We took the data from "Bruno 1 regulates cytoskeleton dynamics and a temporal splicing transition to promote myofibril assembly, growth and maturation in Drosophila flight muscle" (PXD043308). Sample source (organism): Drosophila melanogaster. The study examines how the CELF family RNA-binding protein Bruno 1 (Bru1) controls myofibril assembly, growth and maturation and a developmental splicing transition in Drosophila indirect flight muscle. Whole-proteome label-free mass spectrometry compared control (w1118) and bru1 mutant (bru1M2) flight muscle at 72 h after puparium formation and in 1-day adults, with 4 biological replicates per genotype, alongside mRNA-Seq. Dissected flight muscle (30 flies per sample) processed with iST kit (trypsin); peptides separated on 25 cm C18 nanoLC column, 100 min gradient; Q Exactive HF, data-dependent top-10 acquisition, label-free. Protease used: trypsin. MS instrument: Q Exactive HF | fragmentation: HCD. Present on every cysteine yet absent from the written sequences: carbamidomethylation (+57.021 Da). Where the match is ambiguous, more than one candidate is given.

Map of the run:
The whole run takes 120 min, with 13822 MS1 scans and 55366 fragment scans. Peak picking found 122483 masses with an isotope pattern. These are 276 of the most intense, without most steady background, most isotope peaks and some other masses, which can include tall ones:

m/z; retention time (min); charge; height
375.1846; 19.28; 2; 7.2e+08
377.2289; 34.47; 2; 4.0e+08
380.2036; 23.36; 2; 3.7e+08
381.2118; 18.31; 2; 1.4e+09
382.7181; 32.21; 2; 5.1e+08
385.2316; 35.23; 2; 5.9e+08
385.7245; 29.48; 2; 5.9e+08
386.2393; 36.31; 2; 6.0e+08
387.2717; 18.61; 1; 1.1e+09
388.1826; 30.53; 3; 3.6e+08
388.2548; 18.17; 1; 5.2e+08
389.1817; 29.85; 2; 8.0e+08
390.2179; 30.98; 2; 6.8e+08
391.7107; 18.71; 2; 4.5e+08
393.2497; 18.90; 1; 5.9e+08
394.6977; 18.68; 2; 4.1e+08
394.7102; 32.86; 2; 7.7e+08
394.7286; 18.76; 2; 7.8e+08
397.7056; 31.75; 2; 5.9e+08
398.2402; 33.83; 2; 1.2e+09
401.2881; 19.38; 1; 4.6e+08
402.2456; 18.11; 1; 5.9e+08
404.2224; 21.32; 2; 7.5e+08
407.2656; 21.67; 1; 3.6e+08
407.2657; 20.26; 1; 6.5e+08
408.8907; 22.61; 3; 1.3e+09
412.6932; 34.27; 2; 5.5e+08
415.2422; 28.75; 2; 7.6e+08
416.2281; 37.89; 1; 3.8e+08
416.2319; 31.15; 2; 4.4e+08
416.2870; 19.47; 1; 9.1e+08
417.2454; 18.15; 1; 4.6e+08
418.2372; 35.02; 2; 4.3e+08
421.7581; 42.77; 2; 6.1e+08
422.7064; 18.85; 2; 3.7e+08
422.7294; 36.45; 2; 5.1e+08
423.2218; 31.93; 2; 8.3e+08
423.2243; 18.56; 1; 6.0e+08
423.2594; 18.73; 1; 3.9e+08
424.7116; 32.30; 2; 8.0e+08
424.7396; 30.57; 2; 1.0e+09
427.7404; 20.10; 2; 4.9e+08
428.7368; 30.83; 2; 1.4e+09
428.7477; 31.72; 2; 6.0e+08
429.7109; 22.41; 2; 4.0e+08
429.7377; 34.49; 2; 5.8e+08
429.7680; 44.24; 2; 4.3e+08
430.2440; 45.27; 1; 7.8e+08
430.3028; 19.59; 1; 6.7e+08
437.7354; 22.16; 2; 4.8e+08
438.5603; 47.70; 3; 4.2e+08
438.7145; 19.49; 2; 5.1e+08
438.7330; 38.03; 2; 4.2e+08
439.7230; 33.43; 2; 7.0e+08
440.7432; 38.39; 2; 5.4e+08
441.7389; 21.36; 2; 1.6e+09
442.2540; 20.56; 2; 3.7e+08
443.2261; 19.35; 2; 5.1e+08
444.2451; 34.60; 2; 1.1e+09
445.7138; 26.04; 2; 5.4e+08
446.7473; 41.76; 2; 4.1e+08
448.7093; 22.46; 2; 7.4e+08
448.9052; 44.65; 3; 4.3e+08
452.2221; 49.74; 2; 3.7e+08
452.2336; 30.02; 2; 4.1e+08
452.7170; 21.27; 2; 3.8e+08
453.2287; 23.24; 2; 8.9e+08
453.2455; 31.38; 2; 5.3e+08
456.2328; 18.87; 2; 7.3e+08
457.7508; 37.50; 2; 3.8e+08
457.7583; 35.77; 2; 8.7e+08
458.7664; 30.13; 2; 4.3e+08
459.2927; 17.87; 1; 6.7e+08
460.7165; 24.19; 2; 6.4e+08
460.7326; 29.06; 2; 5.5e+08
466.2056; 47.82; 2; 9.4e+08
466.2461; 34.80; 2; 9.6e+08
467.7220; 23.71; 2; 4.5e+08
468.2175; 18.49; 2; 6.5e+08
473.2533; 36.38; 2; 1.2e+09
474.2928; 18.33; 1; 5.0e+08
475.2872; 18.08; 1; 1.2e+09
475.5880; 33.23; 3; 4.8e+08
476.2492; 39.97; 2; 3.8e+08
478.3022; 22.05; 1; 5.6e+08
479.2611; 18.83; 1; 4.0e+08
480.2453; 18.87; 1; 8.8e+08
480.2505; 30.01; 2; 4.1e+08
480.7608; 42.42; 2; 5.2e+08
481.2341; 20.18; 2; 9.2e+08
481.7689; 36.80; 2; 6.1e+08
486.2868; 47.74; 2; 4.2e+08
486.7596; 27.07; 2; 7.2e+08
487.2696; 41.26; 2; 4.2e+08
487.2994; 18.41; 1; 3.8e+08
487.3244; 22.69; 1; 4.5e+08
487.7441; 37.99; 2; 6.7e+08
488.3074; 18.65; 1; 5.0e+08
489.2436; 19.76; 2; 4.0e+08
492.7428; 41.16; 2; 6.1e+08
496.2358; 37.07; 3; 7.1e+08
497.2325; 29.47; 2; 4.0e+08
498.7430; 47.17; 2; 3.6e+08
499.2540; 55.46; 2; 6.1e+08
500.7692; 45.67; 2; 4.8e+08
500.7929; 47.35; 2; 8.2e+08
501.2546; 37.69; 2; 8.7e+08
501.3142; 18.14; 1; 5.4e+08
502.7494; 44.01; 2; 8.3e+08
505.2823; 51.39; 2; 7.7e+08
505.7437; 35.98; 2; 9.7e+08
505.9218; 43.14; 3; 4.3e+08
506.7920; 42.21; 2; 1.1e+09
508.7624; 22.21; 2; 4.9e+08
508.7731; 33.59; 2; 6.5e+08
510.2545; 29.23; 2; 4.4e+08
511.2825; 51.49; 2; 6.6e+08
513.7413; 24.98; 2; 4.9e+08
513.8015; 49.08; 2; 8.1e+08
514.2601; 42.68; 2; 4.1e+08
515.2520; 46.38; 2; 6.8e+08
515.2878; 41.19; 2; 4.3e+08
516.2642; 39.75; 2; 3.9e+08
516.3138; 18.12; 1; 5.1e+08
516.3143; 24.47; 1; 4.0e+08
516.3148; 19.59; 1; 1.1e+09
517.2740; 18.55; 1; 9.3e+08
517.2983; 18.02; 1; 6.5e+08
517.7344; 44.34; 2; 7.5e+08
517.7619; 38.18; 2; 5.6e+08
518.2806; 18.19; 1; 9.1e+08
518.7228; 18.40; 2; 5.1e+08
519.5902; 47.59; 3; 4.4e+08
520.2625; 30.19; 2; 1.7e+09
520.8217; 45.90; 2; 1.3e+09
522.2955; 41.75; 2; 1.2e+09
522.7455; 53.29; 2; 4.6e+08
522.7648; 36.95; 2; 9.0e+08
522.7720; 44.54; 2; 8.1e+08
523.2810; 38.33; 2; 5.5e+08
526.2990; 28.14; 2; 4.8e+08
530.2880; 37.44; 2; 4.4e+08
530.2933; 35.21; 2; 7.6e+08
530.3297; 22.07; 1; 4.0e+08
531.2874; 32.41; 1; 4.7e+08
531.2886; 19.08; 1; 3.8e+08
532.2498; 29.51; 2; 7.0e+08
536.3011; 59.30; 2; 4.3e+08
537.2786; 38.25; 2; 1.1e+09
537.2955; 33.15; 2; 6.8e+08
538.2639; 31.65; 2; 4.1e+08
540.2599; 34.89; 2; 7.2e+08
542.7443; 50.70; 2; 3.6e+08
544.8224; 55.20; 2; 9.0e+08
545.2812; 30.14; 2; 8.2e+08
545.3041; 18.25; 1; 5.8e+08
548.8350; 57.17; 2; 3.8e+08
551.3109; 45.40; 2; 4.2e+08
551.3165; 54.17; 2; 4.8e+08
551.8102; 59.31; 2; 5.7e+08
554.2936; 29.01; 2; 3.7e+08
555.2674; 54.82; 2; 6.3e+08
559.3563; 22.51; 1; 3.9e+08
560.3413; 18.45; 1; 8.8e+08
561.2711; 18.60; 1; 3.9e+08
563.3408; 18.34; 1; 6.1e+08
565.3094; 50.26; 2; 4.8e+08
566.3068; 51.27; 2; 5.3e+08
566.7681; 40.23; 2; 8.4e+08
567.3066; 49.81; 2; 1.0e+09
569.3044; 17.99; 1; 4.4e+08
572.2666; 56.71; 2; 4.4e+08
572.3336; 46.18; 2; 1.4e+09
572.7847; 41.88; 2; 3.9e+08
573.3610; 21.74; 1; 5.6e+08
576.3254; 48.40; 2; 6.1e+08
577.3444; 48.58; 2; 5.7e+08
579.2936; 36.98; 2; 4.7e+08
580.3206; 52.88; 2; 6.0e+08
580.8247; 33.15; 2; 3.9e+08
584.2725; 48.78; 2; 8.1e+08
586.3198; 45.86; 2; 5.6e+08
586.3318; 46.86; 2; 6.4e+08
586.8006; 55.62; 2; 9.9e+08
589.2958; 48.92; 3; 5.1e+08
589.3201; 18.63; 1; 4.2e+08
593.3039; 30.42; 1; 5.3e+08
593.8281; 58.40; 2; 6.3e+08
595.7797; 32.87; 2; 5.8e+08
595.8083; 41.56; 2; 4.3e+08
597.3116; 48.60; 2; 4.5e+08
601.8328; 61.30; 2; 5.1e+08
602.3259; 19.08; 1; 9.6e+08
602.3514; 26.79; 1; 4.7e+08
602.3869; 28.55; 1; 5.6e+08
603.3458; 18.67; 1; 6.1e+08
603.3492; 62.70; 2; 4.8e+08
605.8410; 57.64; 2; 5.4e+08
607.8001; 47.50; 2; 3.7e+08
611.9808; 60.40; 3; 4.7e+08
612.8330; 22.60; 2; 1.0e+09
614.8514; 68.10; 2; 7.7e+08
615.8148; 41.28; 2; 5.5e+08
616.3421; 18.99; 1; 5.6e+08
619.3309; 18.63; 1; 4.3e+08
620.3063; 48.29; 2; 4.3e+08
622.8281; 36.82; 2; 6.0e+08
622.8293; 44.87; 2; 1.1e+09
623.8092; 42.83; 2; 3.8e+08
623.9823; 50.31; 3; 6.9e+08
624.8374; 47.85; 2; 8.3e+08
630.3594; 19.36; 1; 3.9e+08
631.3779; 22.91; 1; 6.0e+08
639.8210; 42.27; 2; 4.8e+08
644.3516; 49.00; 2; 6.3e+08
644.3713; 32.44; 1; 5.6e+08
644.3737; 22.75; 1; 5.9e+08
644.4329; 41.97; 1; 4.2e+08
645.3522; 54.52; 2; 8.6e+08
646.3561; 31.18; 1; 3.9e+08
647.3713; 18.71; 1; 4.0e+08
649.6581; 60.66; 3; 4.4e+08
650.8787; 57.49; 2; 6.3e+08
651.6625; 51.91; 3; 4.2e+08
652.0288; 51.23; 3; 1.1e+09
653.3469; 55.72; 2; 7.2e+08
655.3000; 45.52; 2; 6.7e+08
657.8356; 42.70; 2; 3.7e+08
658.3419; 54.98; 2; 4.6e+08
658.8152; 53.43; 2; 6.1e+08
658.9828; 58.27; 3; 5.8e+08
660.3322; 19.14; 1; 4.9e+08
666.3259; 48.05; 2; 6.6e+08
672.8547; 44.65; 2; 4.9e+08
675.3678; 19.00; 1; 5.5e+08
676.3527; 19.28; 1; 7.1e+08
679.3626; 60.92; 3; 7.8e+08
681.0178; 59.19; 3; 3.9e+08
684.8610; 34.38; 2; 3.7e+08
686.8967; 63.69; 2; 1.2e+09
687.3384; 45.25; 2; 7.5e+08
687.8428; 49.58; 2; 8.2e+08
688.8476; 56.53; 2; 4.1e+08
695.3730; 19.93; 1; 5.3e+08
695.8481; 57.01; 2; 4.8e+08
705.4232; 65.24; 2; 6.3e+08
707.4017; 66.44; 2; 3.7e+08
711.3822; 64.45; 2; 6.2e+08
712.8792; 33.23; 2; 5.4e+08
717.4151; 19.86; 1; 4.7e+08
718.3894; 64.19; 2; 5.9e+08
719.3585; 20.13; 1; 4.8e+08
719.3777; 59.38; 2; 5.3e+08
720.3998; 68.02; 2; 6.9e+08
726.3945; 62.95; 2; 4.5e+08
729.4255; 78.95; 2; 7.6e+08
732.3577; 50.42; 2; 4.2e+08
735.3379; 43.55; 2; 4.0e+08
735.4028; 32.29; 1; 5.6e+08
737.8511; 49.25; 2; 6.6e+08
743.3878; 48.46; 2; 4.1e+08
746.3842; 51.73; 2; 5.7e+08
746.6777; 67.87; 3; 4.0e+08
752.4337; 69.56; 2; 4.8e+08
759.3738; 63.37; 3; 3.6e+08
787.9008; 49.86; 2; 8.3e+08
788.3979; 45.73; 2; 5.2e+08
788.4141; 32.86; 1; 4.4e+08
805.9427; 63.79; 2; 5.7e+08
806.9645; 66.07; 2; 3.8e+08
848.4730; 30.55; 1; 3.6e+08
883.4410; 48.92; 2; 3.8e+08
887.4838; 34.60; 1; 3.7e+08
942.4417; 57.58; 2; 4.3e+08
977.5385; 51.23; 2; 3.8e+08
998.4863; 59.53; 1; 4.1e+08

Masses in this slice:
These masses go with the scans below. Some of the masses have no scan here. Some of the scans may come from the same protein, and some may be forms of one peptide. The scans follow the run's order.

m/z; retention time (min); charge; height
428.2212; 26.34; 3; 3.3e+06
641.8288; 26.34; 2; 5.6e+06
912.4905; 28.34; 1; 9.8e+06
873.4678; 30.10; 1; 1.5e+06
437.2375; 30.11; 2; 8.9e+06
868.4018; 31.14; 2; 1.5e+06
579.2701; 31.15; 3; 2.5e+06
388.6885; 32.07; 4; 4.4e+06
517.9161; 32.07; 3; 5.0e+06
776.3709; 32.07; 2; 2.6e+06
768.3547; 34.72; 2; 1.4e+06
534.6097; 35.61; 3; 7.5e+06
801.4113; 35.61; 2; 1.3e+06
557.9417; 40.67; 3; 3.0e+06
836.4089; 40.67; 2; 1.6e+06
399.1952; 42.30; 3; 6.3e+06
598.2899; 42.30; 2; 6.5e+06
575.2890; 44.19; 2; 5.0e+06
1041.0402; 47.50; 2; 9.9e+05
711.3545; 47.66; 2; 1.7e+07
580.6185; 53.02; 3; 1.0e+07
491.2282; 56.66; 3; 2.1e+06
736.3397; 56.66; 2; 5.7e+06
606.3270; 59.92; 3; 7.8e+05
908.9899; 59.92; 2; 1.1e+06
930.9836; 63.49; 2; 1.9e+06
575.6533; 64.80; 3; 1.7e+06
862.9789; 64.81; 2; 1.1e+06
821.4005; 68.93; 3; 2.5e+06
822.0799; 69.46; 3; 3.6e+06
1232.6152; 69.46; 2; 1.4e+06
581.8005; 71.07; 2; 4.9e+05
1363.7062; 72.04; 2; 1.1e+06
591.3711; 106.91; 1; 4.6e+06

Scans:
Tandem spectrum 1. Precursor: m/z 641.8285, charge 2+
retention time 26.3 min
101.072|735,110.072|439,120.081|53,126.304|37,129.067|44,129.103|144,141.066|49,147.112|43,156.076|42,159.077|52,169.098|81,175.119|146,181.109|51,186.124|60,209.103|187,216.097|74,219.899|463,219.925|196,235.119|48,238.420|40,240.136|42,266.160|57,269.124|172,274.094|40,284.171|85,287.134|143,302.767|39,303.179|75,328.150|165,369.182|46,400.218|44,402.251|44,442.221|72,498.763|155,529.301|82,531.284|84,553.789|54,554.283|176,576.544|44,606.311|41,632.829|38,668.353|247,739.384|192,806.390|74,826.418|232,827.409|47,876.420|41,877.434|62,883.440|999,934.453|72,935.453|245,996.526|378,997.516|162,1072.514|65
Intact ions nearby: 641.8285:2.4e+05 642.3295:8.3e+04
Leading candidate: ASQLGSAHEVQR [very high, 99%]
Protein: Spectrin alpha chain (alpha-Spec, P13395)
Marked peaks: 101.072 (imm(Q)), 110.072 (imm(H)), 141.066 (b2-H2O+), 159.077 (b2+), 175.119 (y1+), 181.109 (int AH-CO), 209.103 (int AH), 216.097 (int SQ), 269.124 (b3-H2O+), 287.134 (b3+), 303.179 (y2+), 400.218 (b4+), 402.251 (y3+), 442.221 (y8++), 498.763 (y9++), 531.284 (y4+), 553.789 (y10-H2O++), 554.283 (y10-NH3++), 606.311 (y11++), 632.829 (parent-H2O++), 668.353 (y5+), 739.384 (y6+), 826.418 (y7+), 883.440 (y8+), 996.526 (y9+)

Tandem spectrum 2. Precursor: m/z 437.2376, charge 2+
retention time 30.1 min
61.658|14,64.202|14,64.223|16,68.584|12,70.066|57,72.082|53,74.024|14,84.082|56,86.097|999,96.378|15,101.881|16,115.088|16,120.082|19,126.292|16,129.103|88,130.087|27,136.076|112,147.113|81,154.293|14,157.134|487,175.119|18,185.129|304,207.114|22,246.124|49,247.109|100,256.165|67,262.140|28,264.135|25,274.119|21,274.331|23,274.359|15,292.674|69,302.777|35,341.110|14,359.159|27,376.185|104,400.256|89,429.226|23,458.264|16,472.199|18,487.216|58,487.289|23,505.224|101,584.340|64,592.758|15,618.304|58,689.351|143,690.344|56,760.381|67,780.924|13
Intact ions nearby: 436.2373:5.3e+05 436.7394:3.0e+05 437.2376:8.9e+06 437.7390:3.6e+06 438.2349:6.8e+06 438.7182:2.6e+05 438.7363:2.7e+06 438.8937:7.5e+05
Leading candidate: LAALENDK [very high, 99%]
Protein: Spectrin alpha chain (alpha-Spec, P13395)
Marked peaks: 84.082 (imm(K-NH3)), 86.097 (imm(L/I)), 129.103 (y1-H2O+), 130.087 (y1-NH3+), 147.113 (y1+), 157.134 (a2+), 185.129 (b2+), 256.165 (b3+), 262.140 (y2+), 359.159 (y3-NH3+), 376.185 (y3+), 487.216 (y4-H2O+), 505.224 (y4+), 618.304 (y5+), 689.351 (y6+), 760.381 (y7+)

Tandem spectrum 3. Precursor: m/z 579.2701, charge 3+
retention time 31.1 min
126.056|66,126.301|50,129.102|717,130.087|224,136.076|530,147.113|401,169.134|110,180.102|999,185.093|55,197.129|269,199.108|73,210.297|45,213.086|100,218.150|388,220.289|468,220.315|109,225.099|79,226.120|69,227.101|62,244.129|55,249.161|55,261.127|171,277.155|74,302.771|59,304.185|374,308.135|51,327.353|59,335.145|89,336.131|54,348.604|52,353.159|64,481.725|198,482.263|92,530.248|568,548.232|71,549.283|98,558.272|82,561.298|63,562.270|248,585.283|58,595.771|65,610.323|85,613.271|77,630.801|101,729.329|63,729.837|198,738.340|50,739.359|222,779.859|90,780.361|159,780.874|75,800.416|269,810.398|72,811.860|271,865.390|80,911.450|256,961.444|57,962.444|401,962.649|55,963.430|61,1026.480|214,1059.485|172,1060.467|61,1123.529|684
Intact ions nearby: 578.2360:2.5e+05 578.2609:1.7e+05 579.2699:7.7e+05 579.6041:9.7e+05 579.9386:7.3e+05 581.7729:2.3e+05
Leading candidate: LM(ox)QSHPDTAEQTYAK [very high, 99%]
Protein: Spectrin alpha chain (alpha-Spec, P13395)
Marked peaks: 129.102 (y1-H2O+), 130.087 (y1-NH3+), 136.076 (imm(Y)), 147.113 (y1+), 197.129 (b2-CH4SO+), 218.150 (y2+), 261.127 (b2+), 335.145 (int QSH-H2O), 353.159 (int QSH), 482.263 (y4+), 562.270 (y10++), 585.283 (a5+), 610.323 (y5+), 613.271 (b5+), 630.801 (y11++), 729.329 (y13-H2O++), 729.837 (y13-NH3++), 738.340 (y13++), 739.359 (y6+), 779.859 (y14-CH4SO++), 780.361 (y14-CH4SO++ 13C), 810.398 (y7+), 811.860 (y14++), 911.450 (y8+), 1026.480 (y9+), 1123.529 (y10+)

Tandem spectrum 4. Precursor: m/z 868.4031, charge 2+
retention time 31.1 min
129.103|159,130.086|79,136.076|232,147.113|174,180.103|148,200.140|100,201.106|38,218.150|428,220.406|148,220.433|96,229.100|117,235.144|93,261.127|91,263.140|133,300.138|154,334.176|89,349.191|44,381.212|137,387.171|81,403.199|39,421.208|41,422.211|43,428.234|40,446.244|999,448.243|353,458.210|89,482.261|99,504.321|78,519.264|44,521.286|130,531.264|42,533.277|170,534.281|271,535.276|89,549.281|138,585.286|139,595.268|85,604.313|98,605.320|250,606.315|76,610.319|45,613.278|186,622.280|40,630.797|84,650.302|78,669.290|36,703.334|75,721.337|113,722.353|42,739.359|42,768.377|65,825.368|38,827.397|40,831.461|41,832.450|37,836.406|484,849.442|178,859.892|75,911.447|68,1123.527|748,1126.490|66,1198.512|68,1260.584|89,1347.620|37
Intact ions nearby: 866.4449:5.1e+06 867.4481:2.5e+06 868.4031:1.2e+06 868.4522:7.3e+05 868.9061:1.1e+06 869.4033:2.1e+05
The same neutral mass as scan 3, in a different charge state and at about the same time. The peaks in common include that scan's y1+, y2+, y4+, y5+, y6+, y8+, y10+ and y11++.
Leading candidate: LM(ox)QSHPDTAEQTYAK [very high, 99%]
Protein: Spectrin alpha chain (alpha-Spec, P13395)
Marked peaks: 129.103 (y1-H2O+), 130.086 (y1-NH3+), 136.076 (imm(Y)), 147.113 (y1+), 200.140 (y2-H2O+), 218.150 (y2+), 261.127 (b2+), 381.212 (y3+), 458.210 (b4-H2O+), 482.261 (y4+), 549.281 (b5-CH4SO+), 585.286 (a5+), 595.268 (b5-H2O+), 610.319 (y5+), 613.278 (b5+), 622.280 (y11-NH3++), 630.797 (y11++), 669.290 (b12-H2O++), 739.359 (y6+), 836.406 (parent-CH4SO++), 859.892 (parent-NH3++), 911.447 (y8+), 1123.527 (y10+), 1126.490 (b10+), 1260.584 (y11+), 1347.620 (y12+)

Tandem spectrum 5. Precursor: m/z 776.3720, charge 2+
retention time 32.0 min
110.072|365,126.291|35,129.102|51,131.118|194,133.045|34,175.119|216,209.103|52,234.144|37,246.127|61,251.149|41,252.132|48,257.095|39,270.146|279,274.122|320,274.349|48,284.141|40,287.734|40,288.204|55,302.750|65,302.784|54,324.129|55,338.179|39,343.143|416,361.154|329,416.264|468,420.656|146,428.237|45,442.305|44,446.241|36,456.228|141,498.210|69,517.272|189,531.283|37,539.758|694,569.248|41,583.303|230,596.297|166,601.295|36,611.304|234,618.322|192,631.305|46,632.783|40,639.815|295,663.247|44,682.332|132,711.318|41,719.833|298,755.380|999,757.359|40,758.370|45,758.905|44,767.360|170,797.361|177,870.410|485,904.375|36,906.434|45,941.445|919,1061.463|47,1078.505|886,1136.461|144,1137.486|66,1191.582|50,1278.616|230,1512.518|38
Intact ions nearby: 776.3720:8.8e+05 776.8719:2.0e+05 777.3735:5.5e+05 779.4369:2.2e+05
Leading candidate: LCSIHADHSDQIR [very high, 99%]
Protein: Spectrin alpha chain (alpha-Spec, P13395)
Marked peaks: 110.072 (imm(H)), 133.045 (imm(C(cam))), 175.119 (y1+), 209.103 (int HA), 246.127 (a2+), 251.149 (int IH), 274.122 (b2+), 288.204 (y2+), 324.129 (int HAD), 343.143 (b3-H2O+), 361.154 (b3+), 416.264 (y3+), 456.228 (b4-H2O+), 498.210 (int CSIH), 531.283 (y4+), 539.758 (y9++), 583.303 (a5+), 596.297 (y10++), 601.295 (y5-NH3+), 611.304 (b5+), 618.322 (y5+), 631.305 (y11-NH3++), 632.783 (b11++), 639.815 (y11++), 682.332 (b6+), 711.318 (y12-NH3++), 719.833 (y12++), 755.380 (y6+), 767.360 (parent-H2O++), 797.361 (b7+), 870.410 (y7+), 941.445 (y8+), 1061.463 (y9-NH3+), 1078.505 (y9+), 1136.461 (b10+), 1191.582 (y10+), 1278.616 (y11+)

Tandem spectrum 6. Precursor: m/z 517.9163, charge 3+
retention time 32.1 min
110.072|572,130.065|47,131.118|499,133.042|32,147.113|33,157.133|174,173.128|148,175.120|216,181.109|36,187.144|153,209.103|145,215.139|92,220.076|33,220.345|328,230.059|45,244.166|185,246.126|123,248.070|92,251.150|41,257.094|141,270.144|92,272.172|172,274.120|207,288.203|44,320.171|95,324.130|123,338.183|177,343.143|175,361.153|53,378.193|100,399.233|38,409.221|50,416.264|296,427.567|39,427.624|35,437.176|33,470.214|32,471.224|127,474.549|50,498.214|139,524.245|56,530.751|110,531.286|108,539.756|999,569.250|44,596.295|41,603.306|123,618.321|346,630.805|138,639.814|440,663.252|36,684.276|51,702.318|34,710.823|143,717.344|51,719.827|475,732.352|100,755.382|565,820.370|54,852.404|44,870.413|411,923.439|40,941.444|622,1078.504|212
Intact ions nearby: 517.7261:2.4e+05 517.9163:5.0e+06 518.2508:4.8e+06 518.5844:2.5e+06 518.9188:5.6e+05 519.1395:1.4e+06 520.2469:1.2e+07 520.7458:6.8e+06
Same neutral mass as scan 5, in a different charge state and at about the same time. The peaks in common include that scan's y6+, y7+, y8+, y9+, y9++, y10++, y11++ and y12++.
Leading candidate: LCSIHADHSDQIR [very high, 99%]
Protein: Spectrin alpha chain (alpha-Spec, P13395)
Marked peaks: 110.072 (imm(H)), 133.042 (imm(C(cam))), 175.120 (y1+), 181.109 (int HA-CO), 209.103 (int HA), 220.076 (int CS-CO), 230.059 (int CS-H2O), 246.126 (a2+), 248.070 (int CS), 251.150 (int IH), 274.120 (b2+), 288.203 (y2+), 320.171 (int SIH-H2O), 324.130 (int HAD), 338.183 (int SIH), 343.143 (b3-H2O+), 361.153 (b3+), 378.193 (y6++), 399.233 (y3-NH3+), 409.221 (int SIHA), 416.264 (y3+), 471.224 (y8++), 498.214 (int CSIH), 530.751 (y9-H2O++), 531.286 (y4+), 539.756 (y9++), 596.295 (y10++), 618.321 (y5+), 630.805 (y11-H2O++), 639.814 (y11++), 710.823 (y12-H2O++), 719.827 (y12++), 755.382 (y6+), 852.404 (y7-H2O+), 870.413 (y7+), 923.439 (y8-H2O+), 941.444 (y8+), 1078.504 (y9+)

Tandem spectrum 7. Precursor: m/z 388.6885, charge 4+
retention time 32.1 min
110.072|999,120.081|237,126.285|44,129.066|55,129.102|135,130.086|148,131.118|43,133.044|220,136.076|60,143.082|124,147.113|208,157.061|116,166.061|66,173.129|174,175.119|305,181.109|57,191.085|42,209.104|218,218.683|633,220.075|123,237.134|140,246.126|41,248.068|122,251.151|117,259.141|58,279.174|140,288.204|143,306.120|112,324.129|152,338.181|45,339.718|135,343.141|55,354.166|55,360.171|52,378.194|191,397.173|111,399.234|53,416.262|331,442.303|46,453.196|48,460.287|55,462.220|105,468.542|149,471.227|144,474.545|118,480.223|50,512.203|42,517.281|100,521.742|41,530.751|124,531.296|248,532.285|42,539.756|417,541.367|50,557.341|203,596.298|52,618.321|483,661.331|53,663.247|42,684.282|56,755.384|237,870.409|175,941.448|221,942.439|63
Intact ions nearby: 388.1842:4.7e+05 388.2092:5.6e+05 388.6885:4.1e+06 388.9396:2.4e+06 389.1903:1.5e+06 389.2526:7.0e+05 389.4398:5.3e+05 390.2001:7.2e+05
Same neutral mass as scan 6, in a different charge state and at about the same time. Recurring here: that scan's y5+, y6+, y6++, y7+, y8+, y8++, y9++ and y10++.
Leading candidate: LCSIHADHSDQIR [very high, 99%]
Protein: Spectrin alpha chain (alpha-Spec, P13395)
Marked peaks: 110.072 (imm(H)), 133.044 (imm(C(cam))), 175.119 (y1+), 181.109 (int HA-CO), 209.104 (int HA), 220.075 (int CS-CO), 246.126 (a2+), 248.068 (int CS), 251.151 (int IH), 288.204 (y2+), 324.129 (int HAD), 338.181 (int SIH), 343.141 (b3-H2O+), 360.171 (y9+++), 378.194 (y6++), 399.234 (y3-NH3+), 416.262 (y3+), 462.220 (y8-H2O++), 471.227 (y8++), 480.223 (y12+++), 530.751 (y9-H2O++), 539.756 (y9++), 596.298 (y10++), 618.321 (y5+), 755.384 (y6+), 870.409 (y7+), 941.448 (y8+)

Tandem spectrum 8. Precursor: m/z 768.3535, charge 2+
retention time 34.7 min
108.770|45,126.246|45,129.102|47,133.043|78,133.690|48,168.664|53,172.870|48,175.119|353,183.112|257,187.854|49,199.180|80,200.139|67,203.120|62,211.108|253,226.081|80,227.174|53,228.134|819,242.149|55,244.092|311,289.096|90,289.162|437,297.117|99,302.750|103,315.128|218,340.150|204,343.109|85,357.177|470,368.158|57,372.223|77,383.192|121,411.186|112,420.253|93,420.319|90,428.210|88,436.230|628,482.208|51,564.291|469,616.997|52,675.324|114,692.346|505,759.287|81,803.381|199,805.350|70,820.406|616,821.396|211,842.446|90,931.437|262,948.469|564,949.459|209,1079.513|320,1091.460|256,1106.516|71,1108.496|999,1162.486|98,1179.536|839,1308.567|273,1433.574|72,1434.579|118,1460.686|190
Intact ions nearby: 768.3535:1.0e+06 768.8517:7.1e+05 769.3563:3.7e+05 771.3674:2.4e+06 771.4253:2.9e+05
Leading candidate: LNEACQQQQFNR [very high, 99%]
Protein: Spectrin alpha chain (alpha-Spec, P13395)
Marked peaks: 133.043 (imm(C(cam))), 175.119 (y1+), 200.139 (a2+), 211.108 (b2-NH3+), 226.081 (int NE-H2O), 228.134 (b2+), 244.092 (int NE), 289.096 (int CQ), 289.162 (y2+), 297.117 (int NEA-H2O), 315.128 (int NEA), 340.150 (b3-NH3+), 357.177 (b3+), 411.186 (b4-NH3+), 428.210 (b4+), 436.230 (y3+), 564.291 (y4+), 675.324 (y5-NH3+), 692.346 (y5+), 803.381 (y6-NH3+), 820.406 (y6+), 931.437 (y7-NH3+), 948.469 (y7+), 1091.460 (y8-NH3+), 1108.496 (y8+), 1179.536 (y9+), 1308.567 (y10+)

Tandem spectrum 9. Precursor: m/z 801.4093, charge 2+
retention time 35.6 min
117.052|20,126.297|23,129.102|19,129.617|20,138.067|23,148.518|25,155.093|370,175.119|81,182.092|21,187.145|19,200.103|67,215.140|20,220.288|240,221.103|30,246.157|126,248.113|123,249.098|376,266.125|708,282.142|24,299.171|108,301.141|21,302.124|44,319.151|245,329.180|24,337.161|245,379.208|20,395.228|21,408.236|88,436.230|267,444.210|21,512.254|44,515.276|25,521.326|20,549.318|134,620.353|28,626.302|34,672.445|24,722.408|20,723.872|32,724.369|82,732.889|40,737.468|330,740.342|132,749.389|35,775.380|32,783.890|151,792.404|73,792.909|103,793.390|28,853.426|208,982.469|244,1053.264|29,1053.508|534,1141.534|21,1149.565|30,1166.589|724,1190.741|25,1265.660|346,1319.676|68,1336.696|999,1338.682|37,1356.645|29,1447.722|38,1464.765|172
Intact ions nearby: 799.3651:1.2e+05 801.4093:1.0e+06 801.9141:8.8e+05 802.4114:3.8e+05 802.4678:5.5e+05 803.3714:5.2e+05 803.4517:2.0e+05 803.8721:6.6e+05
Leading candidate: HQAVLAEINNHEAR [very high, 99%]
Protein: Spectrin alpha chain (alpha-Spec, P13395)
Marked peaks: 175.119 (y1+), 200.103 (int QA), 246.157 (y2+), 248.113 (b2-H2O+), 249.098 (b2-NH3+), 266.125 (b2+), 299.171 (int QAV), 319.151 (b3-H2O+), 337.161 (b3+), 408.236 (a4+), 436.230 (b4+), 512.254 (y4+), 549.318 (b5+), 620.353 (b6+), 626.302 (y5+), 723.872 (y13-H2O++), 724.369 (y13-NH3++), 732.889 (y13++), 740.342 (y6+), 749.389 (b7+), 792.404 (parent-H2O++), 792.909 (parent-NH3++), 853.426 (y7+), 982.469 (y8+), 1053.508 (y9+), 1149.565 (y10-NH3+), 1166.589 (y10+), 1265.660 (y11+), 1319.676 (y12-NH3+), 1336.696 (y12+), 1447.722 (y13-NH3+), 1464.765 (y13+)

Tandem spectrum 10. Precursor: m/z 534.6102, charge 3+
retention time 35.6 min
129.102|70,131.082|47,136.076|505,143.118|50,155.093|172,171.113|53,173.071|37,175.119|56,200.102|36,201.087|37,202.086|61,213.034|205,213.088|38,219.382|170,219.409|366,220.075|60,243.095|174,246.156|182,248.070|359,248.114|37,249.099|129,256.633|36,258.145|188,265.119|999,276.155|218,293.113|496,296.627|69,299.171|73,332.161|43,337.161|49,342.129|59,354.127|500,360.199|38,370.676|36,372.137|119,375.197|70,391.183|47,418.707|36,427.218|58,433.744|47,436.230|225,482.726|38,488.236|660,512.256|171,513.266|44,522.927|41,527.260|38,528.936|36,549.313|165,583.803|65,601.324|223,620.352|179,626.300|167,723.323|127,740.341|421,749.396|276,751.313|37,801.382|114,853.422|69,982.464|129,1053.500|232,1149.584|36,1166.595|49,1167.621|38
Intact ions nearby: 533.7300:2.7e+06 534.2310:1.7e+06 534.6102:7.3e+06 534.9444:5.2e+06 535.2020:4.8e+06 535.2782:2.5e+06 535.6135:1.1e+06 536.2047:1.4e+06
The same neutral mass as scan 9, in a different charge state and at about the same time. The peaks in common include scan 9's y2+, y4+, y5+, y6+, y7+, y8+, y9+ and y10+.
Leading candidate: HQAVLAEINNHEAR [very high, 99%]
Protein: Spectrin alpha chain (alpha-Spec, P13395)
Marked peaks: 175.119 (y1+), 246.156 (y2+), 248.114 (b2-H2O+), 249.099 (b2-NH3+), 256.633 (y4++), 299.171 (int QAV), 337.161 (b3+), 370.676 (y6++), 375.197 (y3+), 418.707 (y7-NH3++), 427.218 (y7++), 436.230 (b4+), 482.726 (y8-H2O++), 512.256 (y4+), 527.260 (y9++), 528.936 (parent-NH3+++), 549.313 (b5+), 583.803 (y10++), 620.352 (b6+), 626.300 (y5+), 723.323 (y6-NH3+), 740.341 (y6+), 749.396 (b7+), 853.422 (y7+), 982.464 (y8+), 1053.500 (y9+), 1149.584 (y10-NH3+), 1166.595 (y10+)

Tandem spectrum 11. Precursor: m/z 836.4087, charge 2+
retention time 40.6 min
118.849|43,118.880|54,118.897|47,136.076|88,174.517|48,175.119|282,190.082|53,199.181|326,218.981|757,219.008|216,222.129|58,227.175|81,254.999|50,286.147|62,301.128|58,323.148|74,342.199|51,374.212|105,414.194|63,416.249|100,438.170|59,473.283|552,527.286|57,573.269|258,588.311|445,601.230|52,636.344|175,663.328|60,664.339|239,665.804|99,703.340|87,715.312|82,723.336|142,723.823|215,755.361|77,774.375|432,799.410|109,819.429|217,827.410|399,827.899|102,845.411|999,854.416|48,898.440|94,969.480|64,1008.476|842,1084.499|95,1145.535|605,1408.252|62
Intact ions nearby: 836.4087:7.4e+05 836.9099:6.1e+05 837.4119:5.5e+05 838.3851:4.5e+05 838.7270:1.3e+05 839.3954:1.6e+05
Leading candidate: LIDGQHYAADDVAQR [very high, 99%]
Protein: Spectrin alpha chain (alpha-Spec, P13395)
Marked peaks: 136.076 (imm(Y)), 175.119 (y1+), 199.181 (a2+), 227.175 (b2+), 286.147 (y2-NH3+), 301.128 (int HY), 323.148 (int GQH), 342.199 (b3+), 374.212 (y3+), 438.170 (int DGQH), 473.283 (y4+), 527.286 (b5+), 573.269 (y10++), 588.311 (y5+), 636.344 (a6+), 664.339 (b6+), 665.804 (y12++), 703.340 (y6+), 723.336 (y13++), 774.375 (y7+), 799.410 (a7+), 827.410 (b7+), 827.899 (parent-NH3++), 845.411 (y8+), 898.440 (b8+), 969.480 (b9+), 1008.476 (y9+), 1084.499 (b10+), 1145.535 (y10+)

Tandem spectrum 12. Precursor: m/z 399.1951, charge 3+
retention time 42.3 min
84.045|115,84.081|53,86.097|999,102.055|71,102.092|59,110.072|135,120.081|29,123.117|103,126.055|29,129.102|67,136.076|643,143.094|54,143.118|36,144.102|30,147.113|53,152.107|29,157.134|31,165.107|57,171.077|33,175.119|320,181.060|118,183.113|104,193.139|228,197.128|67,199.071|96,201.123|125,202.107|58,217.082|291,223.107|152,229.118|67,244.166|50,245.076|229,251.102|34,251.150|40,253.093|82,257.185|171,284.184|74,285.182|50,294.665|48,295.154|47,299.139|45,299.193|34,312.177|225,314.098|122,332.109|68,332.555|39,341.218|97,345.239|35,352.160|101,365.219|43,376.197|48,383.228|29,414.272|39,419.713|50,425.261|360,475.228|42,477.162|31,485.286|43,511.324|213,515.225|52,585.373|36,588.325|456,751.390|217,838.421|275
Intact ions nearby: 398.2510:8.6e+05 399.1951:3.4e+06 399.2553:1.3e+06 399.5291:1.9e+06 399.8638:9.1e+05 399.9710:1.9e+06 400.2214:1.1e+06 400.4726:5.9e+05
Leading candidate: LDESYYLHR [very high, 99%]
Protein: Spectrin alpha chain (alpha-Spec, P13395)
Marked peaks: 84.045 (imm(E-H2O)), 86.097 (imm(L/I)), 102.055 (imm(E)), 110.072 (imm(H)), 136.076 (imm(Y)), 175.119 (y1+), 199.071 (int ES-H2O), 201.123 (a2+), 217.082 (int ES), 223.107 (int SY-CO), 229.118 (b2+), 245.076 (int DE), 251.102 (int SY), 251.150 (int LH), 294.665 (y4++), 295.154 (y2-NH3+), 312.177 (y2+), 314.098 (int DES-H2O), 332.109 (int DES), 376.197 (y5++), 419.713 (y6++), 425.261 (y3+), 475.228 (y7-H2O++), 588.325 (y4+), 751.390 (y5+), 838.421 (y6+)

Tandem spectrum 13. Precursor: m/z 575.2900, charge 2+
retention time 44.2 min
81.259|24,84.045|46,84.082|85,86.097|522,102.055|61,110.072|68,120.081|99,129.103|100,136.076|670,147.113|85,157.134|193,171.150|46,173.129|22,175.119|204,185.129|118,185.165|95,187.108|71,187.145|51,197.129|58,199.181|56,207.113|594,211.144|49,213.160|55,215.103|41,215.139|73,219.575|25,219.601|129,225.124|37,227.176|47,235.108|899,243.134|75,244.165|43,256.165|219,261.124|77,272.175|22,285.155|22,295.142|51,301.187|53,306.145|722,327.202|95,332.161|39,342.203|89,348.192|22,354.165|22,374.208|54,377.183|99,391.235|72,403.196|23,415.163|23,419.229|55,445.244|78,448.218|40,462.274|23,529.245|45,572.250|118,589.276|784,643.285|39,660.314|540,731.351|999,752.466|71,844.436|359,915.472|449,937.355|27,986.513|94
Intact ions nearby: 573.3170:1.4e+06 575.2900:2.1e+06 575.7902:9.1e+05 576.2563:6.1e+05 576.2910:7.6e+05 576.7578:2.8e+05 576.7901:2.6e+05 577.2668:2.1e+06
Leading candidate: YAALAAPMGER [very high, 99%]
Protein: Spectrin alpha chain (alpha-Spec, P13395)
Marked peaks: 84.045 (imm(E-H2O)), 86.097 (imm(L/I)), 102.055 (imm(E)), 136.076 (imm(Y)), 157.134 (int AL-CO), 175.119 (y1+), 185.129 (int AL), 207.113 (a2+), 235.108 (b2+), 256.165 (int AAL), 295.142 (y5++), 306.145 (b3+), 327.202 (int AALA), 391.235 (a4+), 415.163 (int PMGE), 419.229 (b4+), 572.250 (y5-NH3+), 589.276 (y5+), 643.285 (y6-NH3+), 660.314 (y6+), 731.351 (y7+), 844.436 (y8+), 915.472 (y9+), 986.513 (y10+)

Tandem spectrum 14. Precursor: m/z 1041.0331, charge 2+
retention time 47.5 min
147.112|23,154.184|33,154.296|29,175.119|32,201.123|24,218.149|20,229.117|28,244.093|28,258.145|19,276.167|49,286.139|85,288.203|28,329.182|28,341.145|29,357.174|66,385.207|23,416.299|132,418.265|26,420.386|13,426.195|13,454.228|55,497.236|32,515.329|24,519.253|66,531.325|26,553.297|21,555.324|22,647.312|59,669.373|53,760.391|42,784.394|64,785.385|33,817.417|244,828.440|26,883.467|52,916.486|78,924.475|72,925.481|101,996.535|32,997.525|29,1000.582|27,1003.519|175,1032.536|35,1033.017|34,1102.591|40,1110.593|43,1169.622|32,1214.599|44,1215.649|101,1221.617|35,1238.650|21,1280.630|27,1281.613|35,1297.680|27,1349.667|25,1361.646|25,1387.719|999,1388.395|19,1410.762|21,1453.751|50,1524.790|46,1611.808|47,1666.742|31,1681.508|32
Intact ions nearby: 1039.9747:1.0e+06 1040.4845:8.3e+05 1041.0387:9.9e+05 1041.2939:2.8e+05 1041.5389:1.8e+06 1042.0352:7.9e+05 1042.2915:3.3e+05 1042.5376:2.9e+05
Leading candidate: IDAGLSASQQNLVDNHSIAK [very high, 98%]
Protein: Spectrin alpha chain (alpha-Spec, P13395)
Marked peaks: 147.112 (y1+), 201.123 (a2+), 218.149 (y2+), 229.117 (b2+), 244.093 (int DAG), 258.145 (int GLS), 329.182 (a4+), 357.174 (b4+), 418.265 (y4+), 555.324 (y5+), 669.373 (y6+), 784.394 (y7+), 883.467 (y8+), 996.535 (y9+), 1032.536 (parent-NH3++), 1110.593 (y10+), 1221.617 (y11-NH3+), 1238.650 (y11+), 1280.630 (b13-NH3+), 1297.680 (b13+), 1349.667 (y12-NH3+), 1453.751 (y13+), 1524.790 (y14+), 1611.808 (y15+)

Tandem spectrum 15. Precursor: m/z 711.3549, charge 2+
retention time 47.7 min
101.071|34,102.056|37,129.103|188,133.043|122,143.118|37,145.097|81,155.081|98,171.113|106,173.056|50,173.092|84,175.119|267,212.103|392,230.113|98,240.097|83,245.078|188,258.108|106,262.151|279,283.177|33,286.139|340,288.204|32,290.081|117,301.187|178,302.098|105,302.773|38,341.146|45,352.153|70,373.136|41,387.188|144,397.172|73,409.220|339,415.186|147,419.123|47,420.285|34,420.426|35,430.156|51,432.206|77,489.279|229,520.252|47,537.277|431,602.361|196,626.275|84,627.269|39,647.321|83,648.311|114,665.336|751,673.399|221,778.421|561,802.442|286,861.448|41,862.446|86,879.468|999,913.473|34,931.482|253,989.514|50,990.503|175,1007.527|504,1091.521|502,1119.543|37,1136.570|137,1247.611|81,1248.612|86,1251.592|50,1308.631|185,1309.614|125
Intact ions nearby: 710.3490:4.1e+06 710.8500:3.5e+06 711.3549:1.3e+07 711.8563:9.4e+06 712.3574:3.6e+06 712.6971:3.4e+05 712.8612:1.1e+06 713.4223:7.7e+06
Leading candidate: LGDEQTLQQFSR [very high, 99%]
Protein: Spectrin alpha chain (alpha-Spec, P13395)
Marked peaks: 101.071 (imm(Q)), 102.056 (imm(E)), 143.118 (a2+), 171.113 (b2+), 173.056 (int GD), 175.119 (y1+), 212.103 (int QT-H2O), 230.113 (int QT), 240.097 (int EQ-H2O), 245.078 (int DE), 258.108 (int EQ), 262.151 (y2+), 286.139 (b3+), 302.098 (int GDE), 373.136 (int DEQ), 387.188 (a4+), 397.172 (b4-H2O+), 409.220 (y3+), 415.186 (b4+), 430.156 (int GDEQ), 520.252 (y4-NH3+), 537.277 (y4+), 626.275 (b6-H2O+), 647.321 (y5-H2O+), 648.311 (y5-NH3+), 665.336 (y5+), 778.421 (y6+), 862.446 (y7-NH3+), 879.468 (y7+), 989.514 (y8-H2O+), 990.503 (y8-NH3+), 1007.527 (y8+), 1119.543 (y9-NH3+), 1136.570 (y9+), 1251.592 (y10+)

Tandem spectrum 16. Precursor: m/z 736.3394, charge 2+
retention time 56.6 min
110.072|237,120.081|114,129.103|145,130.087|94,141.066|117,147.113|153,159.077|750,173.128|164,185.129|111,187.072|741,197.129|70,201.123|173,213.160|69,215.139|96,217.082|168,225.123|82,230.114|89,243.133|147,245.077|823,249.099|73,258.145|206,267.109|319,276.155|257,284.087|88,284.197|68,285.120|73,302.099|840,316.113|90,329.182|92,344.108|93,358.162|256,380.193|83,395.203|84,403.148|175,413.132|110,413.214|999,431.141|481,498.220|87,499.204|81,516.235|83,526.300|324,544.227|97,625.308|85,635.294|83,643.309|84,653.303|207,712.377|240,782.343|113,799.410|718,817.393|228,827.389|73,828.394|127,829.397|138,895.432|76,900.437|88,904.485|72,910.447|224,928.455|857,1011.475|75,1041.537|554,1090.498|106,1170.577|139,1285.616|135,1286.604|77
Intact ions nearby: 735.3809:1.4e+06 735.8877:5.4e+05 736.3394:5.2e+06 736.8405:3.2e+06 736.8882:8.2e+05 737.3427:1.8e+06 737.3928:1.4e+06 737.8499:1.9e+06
Leading candidate: DADELESWIHEK [very high, 99%]
Protein: Spectrin alpha chain (alpha-Spec, P13395)
Marked peaks: 110.072 (imm(H)), 129.103 (y1-H2O+), 130.087 (y1-NH3+), 147.113 (y1+), 159.077 (a2+), 187.072 (b2+), 215.139 (int EL-CO), 217.082 (int ES), 225.123 (int EL-H2O), 243.133 (int EL), 245.077 (int DE), 249.099 (int HE-H2O), 258.145 (y2-H2O+), 267.109 (int HE), 276.155 (y2+), 284.087 (b3-H2O+), 302.099 (b3+), 316.113 (int ADE), 358.162 (int DEL), 380.193 (int IHE), 395.203 (y3-H2O+), 403.148 (a4+), 413.132 (b4-H2O+), 413.214 (y3+), 431.141 (b4+), 526.300 (y4+), 544.227 (b5+), 643.309 (y10++), 712.377 (y5+), 799.410 (y6+), 910.447 (y7-H2O+), 928.455 (y7+), 1041.537 (y8+), 1170.577 (y9+), 1285.616 (y10+)

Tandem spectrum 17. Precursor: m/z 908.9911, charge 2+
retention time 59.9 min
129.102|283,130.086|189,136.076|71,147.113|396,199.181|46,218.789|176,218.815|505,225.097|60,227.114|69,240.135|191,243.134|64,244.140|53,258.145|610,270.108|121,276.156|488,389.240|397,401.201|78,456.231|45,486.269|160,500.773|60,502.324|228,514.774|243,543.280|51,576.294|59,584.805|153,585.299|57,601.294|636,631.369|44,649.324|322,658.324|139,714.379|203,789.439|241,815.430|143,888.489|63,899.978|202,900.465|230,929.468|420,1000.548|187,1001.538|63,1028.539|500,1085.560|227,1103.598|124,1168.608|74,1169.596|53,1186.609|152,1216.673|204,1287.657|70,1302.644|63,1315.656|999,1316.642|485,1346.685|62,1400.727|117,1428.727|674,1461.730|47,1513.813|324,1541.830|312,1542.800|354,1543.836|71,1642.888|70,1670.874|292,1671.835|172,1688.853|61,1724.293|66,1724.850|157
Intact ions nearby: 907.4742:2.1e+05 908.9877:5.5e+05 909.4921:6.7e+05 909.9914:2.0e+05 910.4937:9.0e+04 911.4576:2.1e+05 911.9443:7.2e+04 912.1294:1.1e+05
Leading candidate: SRIEDITNVGTELIEK [very high, 99%]
Protein: Spectrin alpha chain (alpha-Spec, P13395)
Marked peaks: 129.102 (y1-H2O+), 130.086 (y1-NH3+), 147.113 (y1+), 227.114 (b2-NH3+), 243.134 (int IE), 244.140 (b2+), 258.145 (y2-H2O+), 276.156 (y2+), 389.240 (y3+), 401.201 (int GTEL), 456.231 (b8-H2O++), 486.269 (b4+), 502.324 (y4+), 514.774 (b9++), 543.280 (b10++), 584.805 (b11-H2O++), 585.299 (b11-NH3++), 601.294 (b5+), 631.369 (y5+), 649.324 (b12-H2O++), 658.324 (b12++), 714.379 (b6+), 789.439 (y7+), 815.430 (b7+), 899.978 (parent-H2O++), 900.465 (parent-NH3++), 929.468 (b8+), 1000.548 (a9+), 1028.539 (b9+), 1085.560 (b10+), 1103.598 (y10+), 1168.608 (b11-H2O+), 1169.596 (b11-NH3+), 1186.609 (b11+), 1216.673 (y11+), 1287.657 (a12+), 1315.656 (b12+), 1428.727 (b13+), 1541.830 (b14+), 1670.874 (b15+)

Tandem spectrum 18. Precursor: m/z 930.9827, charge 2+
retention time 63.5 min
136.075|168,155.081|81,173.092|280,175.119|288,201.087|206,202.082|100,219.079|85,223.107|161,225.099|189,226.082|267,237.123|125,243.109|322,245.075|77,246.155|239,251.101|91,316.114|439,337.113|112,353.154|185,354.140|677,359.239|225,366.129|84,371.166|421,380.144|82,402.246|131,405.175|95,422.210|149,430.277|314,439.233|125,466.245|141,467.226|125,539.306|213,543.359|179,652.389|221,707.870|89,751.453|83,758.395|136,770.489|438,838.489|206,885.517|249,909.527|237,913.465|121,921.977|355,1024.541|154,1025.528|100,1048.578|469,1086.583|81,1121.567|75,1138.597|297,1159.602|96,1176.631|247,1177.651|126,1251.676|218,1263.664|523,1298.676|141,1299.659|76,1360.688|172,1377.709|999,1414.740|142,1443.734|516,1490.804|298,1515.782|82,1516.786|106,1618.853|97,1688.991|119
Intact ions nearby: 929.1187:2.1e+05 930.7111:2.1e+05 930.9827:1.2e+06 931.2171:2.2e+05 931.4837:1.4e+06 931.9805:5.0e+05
Leading candidate: QNQINSQYDNLLALAR [very high, 99%]
Protein: Spectrin alpha chain (alpha-Spec, P13395)
Marked peaks: 136.075 (imm(Y)), 175.119 (y1+), 202.082 (int NS), 225.099 (b2-H2O+), 226.082 (b2-NH3+), 243.109 (b2+), 246.155 (y2+), 353.154 (b3-H2O+), 354.140 (b3-NH3+), 359.239 (y3+), 371.166 (b3+), 430.277 (y4+), 466.245 (b4-H2O+), 467.226 (b4-NH3+), 543.359 (y5+), 770.489 (y7+), 885.517 (y8+), 921.977 (parent-H2O++), 1048.578 (y9+), 1159.602 (y10-NH3+), 1176.631 (y10+), 1263.664 (y11+), 1360.688 (y12-NH3+), 1377.709 (y12+), 1490.804 (y13+), 1618.853 (y14+)

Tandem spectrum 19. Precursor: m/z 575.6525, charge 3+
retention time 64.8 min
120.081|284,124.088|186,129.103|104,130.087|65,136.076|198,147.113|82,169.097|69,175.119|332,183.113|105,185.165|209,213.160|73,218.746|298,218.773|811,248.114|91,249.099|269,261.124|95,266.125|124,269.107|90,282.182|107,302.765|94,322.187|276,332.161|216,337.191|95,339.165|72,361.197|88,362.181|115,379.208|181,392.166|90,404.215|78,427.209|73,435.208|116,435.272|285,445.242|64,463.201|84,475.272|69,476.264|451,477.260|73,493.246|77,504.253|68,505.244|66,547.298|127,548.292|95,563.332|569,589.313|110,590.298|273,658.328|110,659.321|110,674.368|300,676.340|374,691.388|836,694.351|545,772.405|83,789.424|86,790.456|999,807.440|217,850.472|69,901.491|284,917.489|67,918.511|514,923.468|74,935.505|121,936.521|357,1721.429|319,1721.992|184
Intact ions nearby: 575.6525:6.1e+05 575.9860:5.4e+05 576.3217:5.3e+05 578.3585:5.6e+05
Leading candidate: QHLLDSLQVQQLFR [very high, 99%]
Protein: Spectrin alpha chain (alpha-Spec, P13395)
Marked peaks: 120.081 (imm(F)), 175.119 (y1+), 248.114 (b2-H2O+), 249.099 (b2-NH3+), 266.125 (b2+), 322.187 (y2+), 339.165 (b6-NH3++), 361.197 (b3-H2O+), 362.181 (b3-NH3+), 379.208 (b3+), 404.215 (b7++), 435.272 (y3+), 475.272 (b4-NH3+), 563.332 (y4+), 589.313 (b5-H2O+), 590.298 (b5-NH3+), 674.368 (y5-NH3+), 676.340 (b6-H2O+), 691.388 (y5+), 694.351 (b6+), 789.424 (b7-H2O+), 790.456 (y6+), 807.440 (b7+), 901.491 (y7-NH3+), 917.489 (b8-H2O+), 918.511 (y7+), 935.505 (b8+)

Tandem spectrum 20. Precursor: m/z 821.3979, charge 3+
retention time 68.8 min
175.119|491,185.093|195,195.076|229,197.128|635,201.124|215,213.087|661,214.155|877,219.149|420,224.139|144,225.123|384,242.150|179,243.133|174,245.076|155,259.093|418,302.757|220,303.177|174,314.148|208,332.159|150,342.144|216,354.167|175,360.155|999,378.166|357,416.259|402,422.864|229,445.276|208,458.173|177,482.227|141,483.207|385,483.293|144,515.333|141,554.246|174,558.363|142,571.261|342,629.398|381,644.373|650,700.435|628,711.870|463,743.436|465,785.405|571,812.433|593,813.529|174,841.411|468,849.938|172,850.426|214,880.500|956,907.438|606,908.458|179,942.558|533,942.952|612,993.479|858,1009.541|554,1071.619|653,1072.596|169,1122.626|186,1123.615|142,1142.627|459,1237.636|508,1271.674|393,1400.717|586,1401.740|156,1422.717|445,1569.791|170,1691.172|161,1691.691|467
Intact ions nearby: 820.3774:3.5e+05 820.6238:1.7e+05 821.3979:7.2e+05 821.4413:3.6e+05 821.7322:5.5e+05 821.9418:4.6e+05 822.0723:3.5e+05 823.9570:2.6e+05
Leading candidate: ETFVTADEFGQDLEHVEVLQR [very high, 99%]
Protein: Spectrin alpha chain (alpha-Spec, P13395)
Marked peaks: 175.119 (y1+), 201.124 (int VT), 213.087 (b2-H2O+), 214.155 (int LQ-CO), 225.123 (int LE-H2O), 242.150 (int LQ), 243.133 (int LE), 245.076 (int DE), 303.177 (y2+), 360.155 (b3-H2O+), 378.166 (b3+), 416.259 (y3+), 515.333 (y4+), 644.373 (y5+), 711.870 (y12++), 743.436 (y6+), 785.405 (y13++), 841.411 (y14-NH3++), 880.500 (y7+), 907.438 (y15++), 942.952 (y16++), 993.479 (y17++), 1009.541 (y8+), 1122.626 (y9+), 1422.717 (y12+), 1569.791 (y13+)

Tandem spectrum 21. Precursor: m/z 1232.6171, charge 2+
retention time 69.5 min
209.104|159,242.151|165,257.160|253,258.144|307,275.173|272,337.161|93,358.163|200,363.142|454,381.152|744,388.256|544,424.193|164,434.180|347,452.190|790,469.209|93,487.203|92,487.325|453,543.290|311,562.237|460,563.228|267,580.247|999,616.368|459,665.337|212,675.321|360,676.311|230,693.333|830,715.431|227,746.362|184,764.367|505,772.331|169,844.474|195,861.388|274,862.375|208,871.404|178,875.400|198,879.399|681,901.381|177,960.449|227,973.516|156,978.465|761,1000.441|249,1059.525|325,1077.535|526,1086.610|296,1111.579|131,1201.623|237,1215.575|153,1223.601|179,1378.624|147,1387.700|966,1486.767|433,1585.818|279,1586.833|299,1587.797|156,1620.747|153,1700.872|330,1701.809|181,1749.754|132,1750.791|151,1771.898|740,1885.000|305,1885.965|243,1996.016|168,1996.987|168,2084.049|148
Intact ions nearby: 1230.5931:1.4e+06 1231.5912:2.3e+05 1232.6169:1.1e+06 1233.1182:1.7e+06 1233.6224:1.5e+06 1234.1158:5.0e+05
Leading candidate: ENHAQIADVVGEDLEEVEVLQK [very high, 99%]
Protein: Spectrin alpha chain (alpha-Spec, P13395)
Marked peaks: 209.104 (int HA), 242.151 (int QI), 257.160 (y2-H2O+), 258.144 (y2-NH3+), 275.173 (y2+), 337.161 (int HAQ), 358.163 (int EDL), 363.142 (b3-H2O+), 381.152 (b3+), 388.256 (y3+), 424.193 (a4+), 434.180 (b4-H2O+), 452.190 (b4+), 487.203 (int EDLE), 487.325 (y4+), 562.237 (b5-H2O+), 563.228 (b5-NH3+), 580.247 (b5+), 616.368 (y5+), 665.337 (a6+), 675.321 (b6-H2O+), 676.311 (b6-NH3+), 693.333 (b6+), 715.431 (y6+), 746.362 (b14++), 764.367 (b7+), 844.474 (y7+), 861.388 (b8-H2O+), 862.375 (b8-NH3+), 875.400 (b16++), 879.399 (b8+), 960.449 (b9-H2O+), 973.516 (y8+), 978.465 (b9+), 1059.525 (b10-H2O+), 1077.535 (b10+), 1086.610 (y9+), 1201.623 (y10+), 1223.601 (parent-H2O++), 1378.624 (b13+), 1387.700 (y12+), 1486.767 (y13+), 1585.818 (y14+), 1586.833 (y14+ 13C), 1620.747 (b15+), 1700.872 (y15+), 1771.898 (y16+), 1885.000 (y17+), 1996.016 (y18-NH3+), 2084.049 (y19+)

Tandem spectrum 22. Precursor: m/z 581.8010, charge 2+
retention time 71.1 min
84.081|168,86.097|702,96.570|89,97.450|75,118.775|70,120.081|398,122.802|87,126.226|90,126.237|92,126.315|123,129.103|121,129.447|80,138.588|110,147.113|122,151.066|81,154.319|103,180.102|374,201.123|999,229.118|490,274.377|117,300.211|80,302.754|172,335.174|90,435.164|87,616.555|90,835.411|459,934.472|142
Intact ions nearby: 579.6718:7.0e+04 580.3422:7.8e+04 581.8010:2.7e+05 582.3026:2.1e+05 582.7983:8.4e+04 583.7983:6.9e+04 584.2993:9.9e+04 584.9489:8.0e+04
Leading candidate: DLVSWINGMK [high, 90%]
Protein: Spectrin alpha chain (alpha-Spec, P13395)
Marked peaks: 84.081 (imm(K-NH3)), 86.097 (imm(L/I)), 129.103 (y1-H2O+), 147.113 (y1+), 201.123 (a2+), 229.118 (b2+), 335.174 (y3+), 835.411 (y7+), 934.472 (y8+)

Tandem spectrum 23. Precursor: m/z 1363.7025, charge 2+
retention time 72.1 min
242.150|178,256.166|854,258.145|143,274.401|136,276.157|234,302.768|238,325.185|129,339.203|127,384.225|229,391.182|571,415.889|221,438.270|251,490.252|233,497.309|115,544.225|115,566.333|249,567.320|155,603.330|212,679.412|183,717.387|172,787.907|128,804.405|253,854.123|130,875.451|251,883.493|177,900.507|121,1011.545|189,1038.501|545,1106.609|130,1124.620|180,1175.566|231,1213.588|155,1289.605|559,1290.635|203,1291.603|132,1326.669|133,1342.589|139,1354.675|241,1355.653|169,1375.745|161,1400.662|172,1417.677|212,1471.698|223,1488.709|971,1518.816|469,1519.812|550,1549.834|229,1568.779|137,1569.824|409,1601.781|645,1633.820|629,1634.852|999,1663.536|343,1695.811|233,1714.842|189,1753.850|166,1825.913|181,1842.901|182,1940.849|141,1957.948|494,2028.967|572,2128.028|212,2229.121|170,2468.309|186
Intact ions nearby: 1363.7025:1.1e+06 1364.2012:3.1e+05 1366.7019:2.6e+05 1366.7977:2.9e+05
Leading candidate: IAALQTVADQLIAQNHYASNLVDEK isolated at M+1 [high, 90%]
Protein: Spectrin alpha chain (alpha-Spec, P13395)
Marked peaks: 242.150 (int LQ), 256.166 (b3+), 258.145 (y2-H2O+), 276.157 (y2+), 384.225 (int AALQ), 391.182 (y3+), 490.252 (y4+), 497.309 (b5+), 603.330 (y5+), 679.412 (b7-H2O+), 717.387 (y6+), 804.405 (y7+), 875.451 (y8+), 883.493 (b9+), 1011.545 (b10+), 1038.501 (y9+), 1106.609 (b11-H2O+), 1124.620 (b11+), 1175.566 (y10+), 1289.605 (y11+), 1354.675 (parent-NH3++), 1400.662 (y12-NH3+), 1417.677 (y12+), 1471.698 (y13-NH3+), 1488.709 (y13+), 1601.781 (y14+), 1714.842 (y15+), 1825.913 (y16-NH3+), 1842.901 (y16+), 1957.948 (y17+), 2028.967 (y18+), 2128.028 (y19+), 2229.121 (y20+)

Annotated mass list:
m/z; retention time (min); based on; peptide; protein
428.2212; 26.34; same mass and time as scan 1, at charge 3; ASQLGSAHEVQR; alpha-Spec
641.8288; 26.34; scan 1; ASQLGSAHEVQR; alpha-Spec
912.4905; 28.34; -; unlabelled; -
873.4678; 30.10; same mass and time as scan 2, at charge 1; LAALENDK; alpha-Spec
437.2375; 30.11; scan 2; LAALENDK; alpha-Spec
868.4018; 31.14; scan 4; LM(ox)QSHPDTAEQTYAK; alpha-Spec
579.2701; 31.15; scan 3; LM(ox)QSHPDTAEQTYAK; alpha-Spec
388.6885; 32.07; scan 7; LCSIHADHSDQIR; alpha-Spec
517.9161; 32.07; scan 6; LCSIHADHSDQIR; alpha-Spec
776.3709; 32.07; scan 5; LCSIHADHSDQIR; alpha-Spec
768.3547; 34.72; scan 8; LNEACQQQQFNR; alpha-Spec
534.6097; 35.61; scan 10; HQAVLAEINNHEAR; alpha-Spec
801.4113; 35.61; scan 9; HQAVLAEINNHEAR; alpha-Spec
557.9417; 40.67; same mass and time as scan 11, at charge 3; LIDGQHYAADDVAQR; alpha-Spec
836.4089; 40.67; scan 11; LIDGQHYAADDVAQR; alpha-Spec
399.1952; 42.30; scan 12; LDESYYLHR; alpha-Spec
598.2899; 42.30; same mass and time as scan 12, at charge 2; LDESYYLHR; alpha-Spec
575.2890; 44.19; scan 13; YAALAAPMGER; alpha-Spec
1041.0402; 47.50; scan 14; IDAGLSASQQNLVDNHSIAK; alpha-Spec
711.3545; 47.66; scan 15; LGDEQTLQQFSR; alpha-Spec
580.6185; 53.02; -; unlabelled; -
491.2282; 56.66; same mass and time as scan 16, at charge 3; DADELESWIHEK; alpha-Spec
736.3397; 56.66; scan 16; DADELESWIHEK; alpha-Spec
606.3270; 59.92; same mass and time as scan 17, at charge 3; SRIEDITNVGTELIEK; alpha-Spec
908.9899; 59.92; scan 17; SRIEDITNVGTELIEK; alpha-Spec
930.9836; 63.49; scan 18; QNQINSQYDNLLALAR; alpha-Spec
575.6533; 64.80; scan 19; QHLLDSLQVQQLFR; alpha-Spec
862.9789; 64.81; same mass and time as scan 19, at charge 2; QHLLDSLQVQQLFR; alpha-Spec
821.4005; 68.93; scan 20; ETFVTADEFGQDLEHVEVLQR; alpha-Spec
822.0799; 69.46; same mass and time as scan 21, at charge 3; ENHAQIADVVGEDLEEVEVLQK; alpha-Spec
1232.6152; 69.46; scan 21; ENHAQIADVVGEDLEEVEVLQK; alpha-Spec
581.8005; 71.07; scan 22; DLVSWINGMK; alpha-Spec
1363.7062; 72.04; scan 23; IAALQTVADQLIAQNHYASNLVDEK isolated at M+1; alpha-Spec
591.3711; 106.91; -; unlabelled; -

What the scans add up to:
- Scans 1, 2, 3, 4, 5, 6, 7, 8, 9, 10, 11, 12, 13, 14, 15, 16, 17, 18, 19, 20, 21, 22 and 23: 19 peptides of Spectrin alpha chain (alpha-Spec, P13395). These scans cover residues 55-66, 172-192, 324-336, 360-368, 375-384, 445-452, 536-550, 629-644, 677-688, 769-779, 781-794, 829-842, 1027-1046, 1048-1063, 1093-1114, 1174-1185, 1247-1261, 1449-1473 and 1495-1506 of its 2415 residues.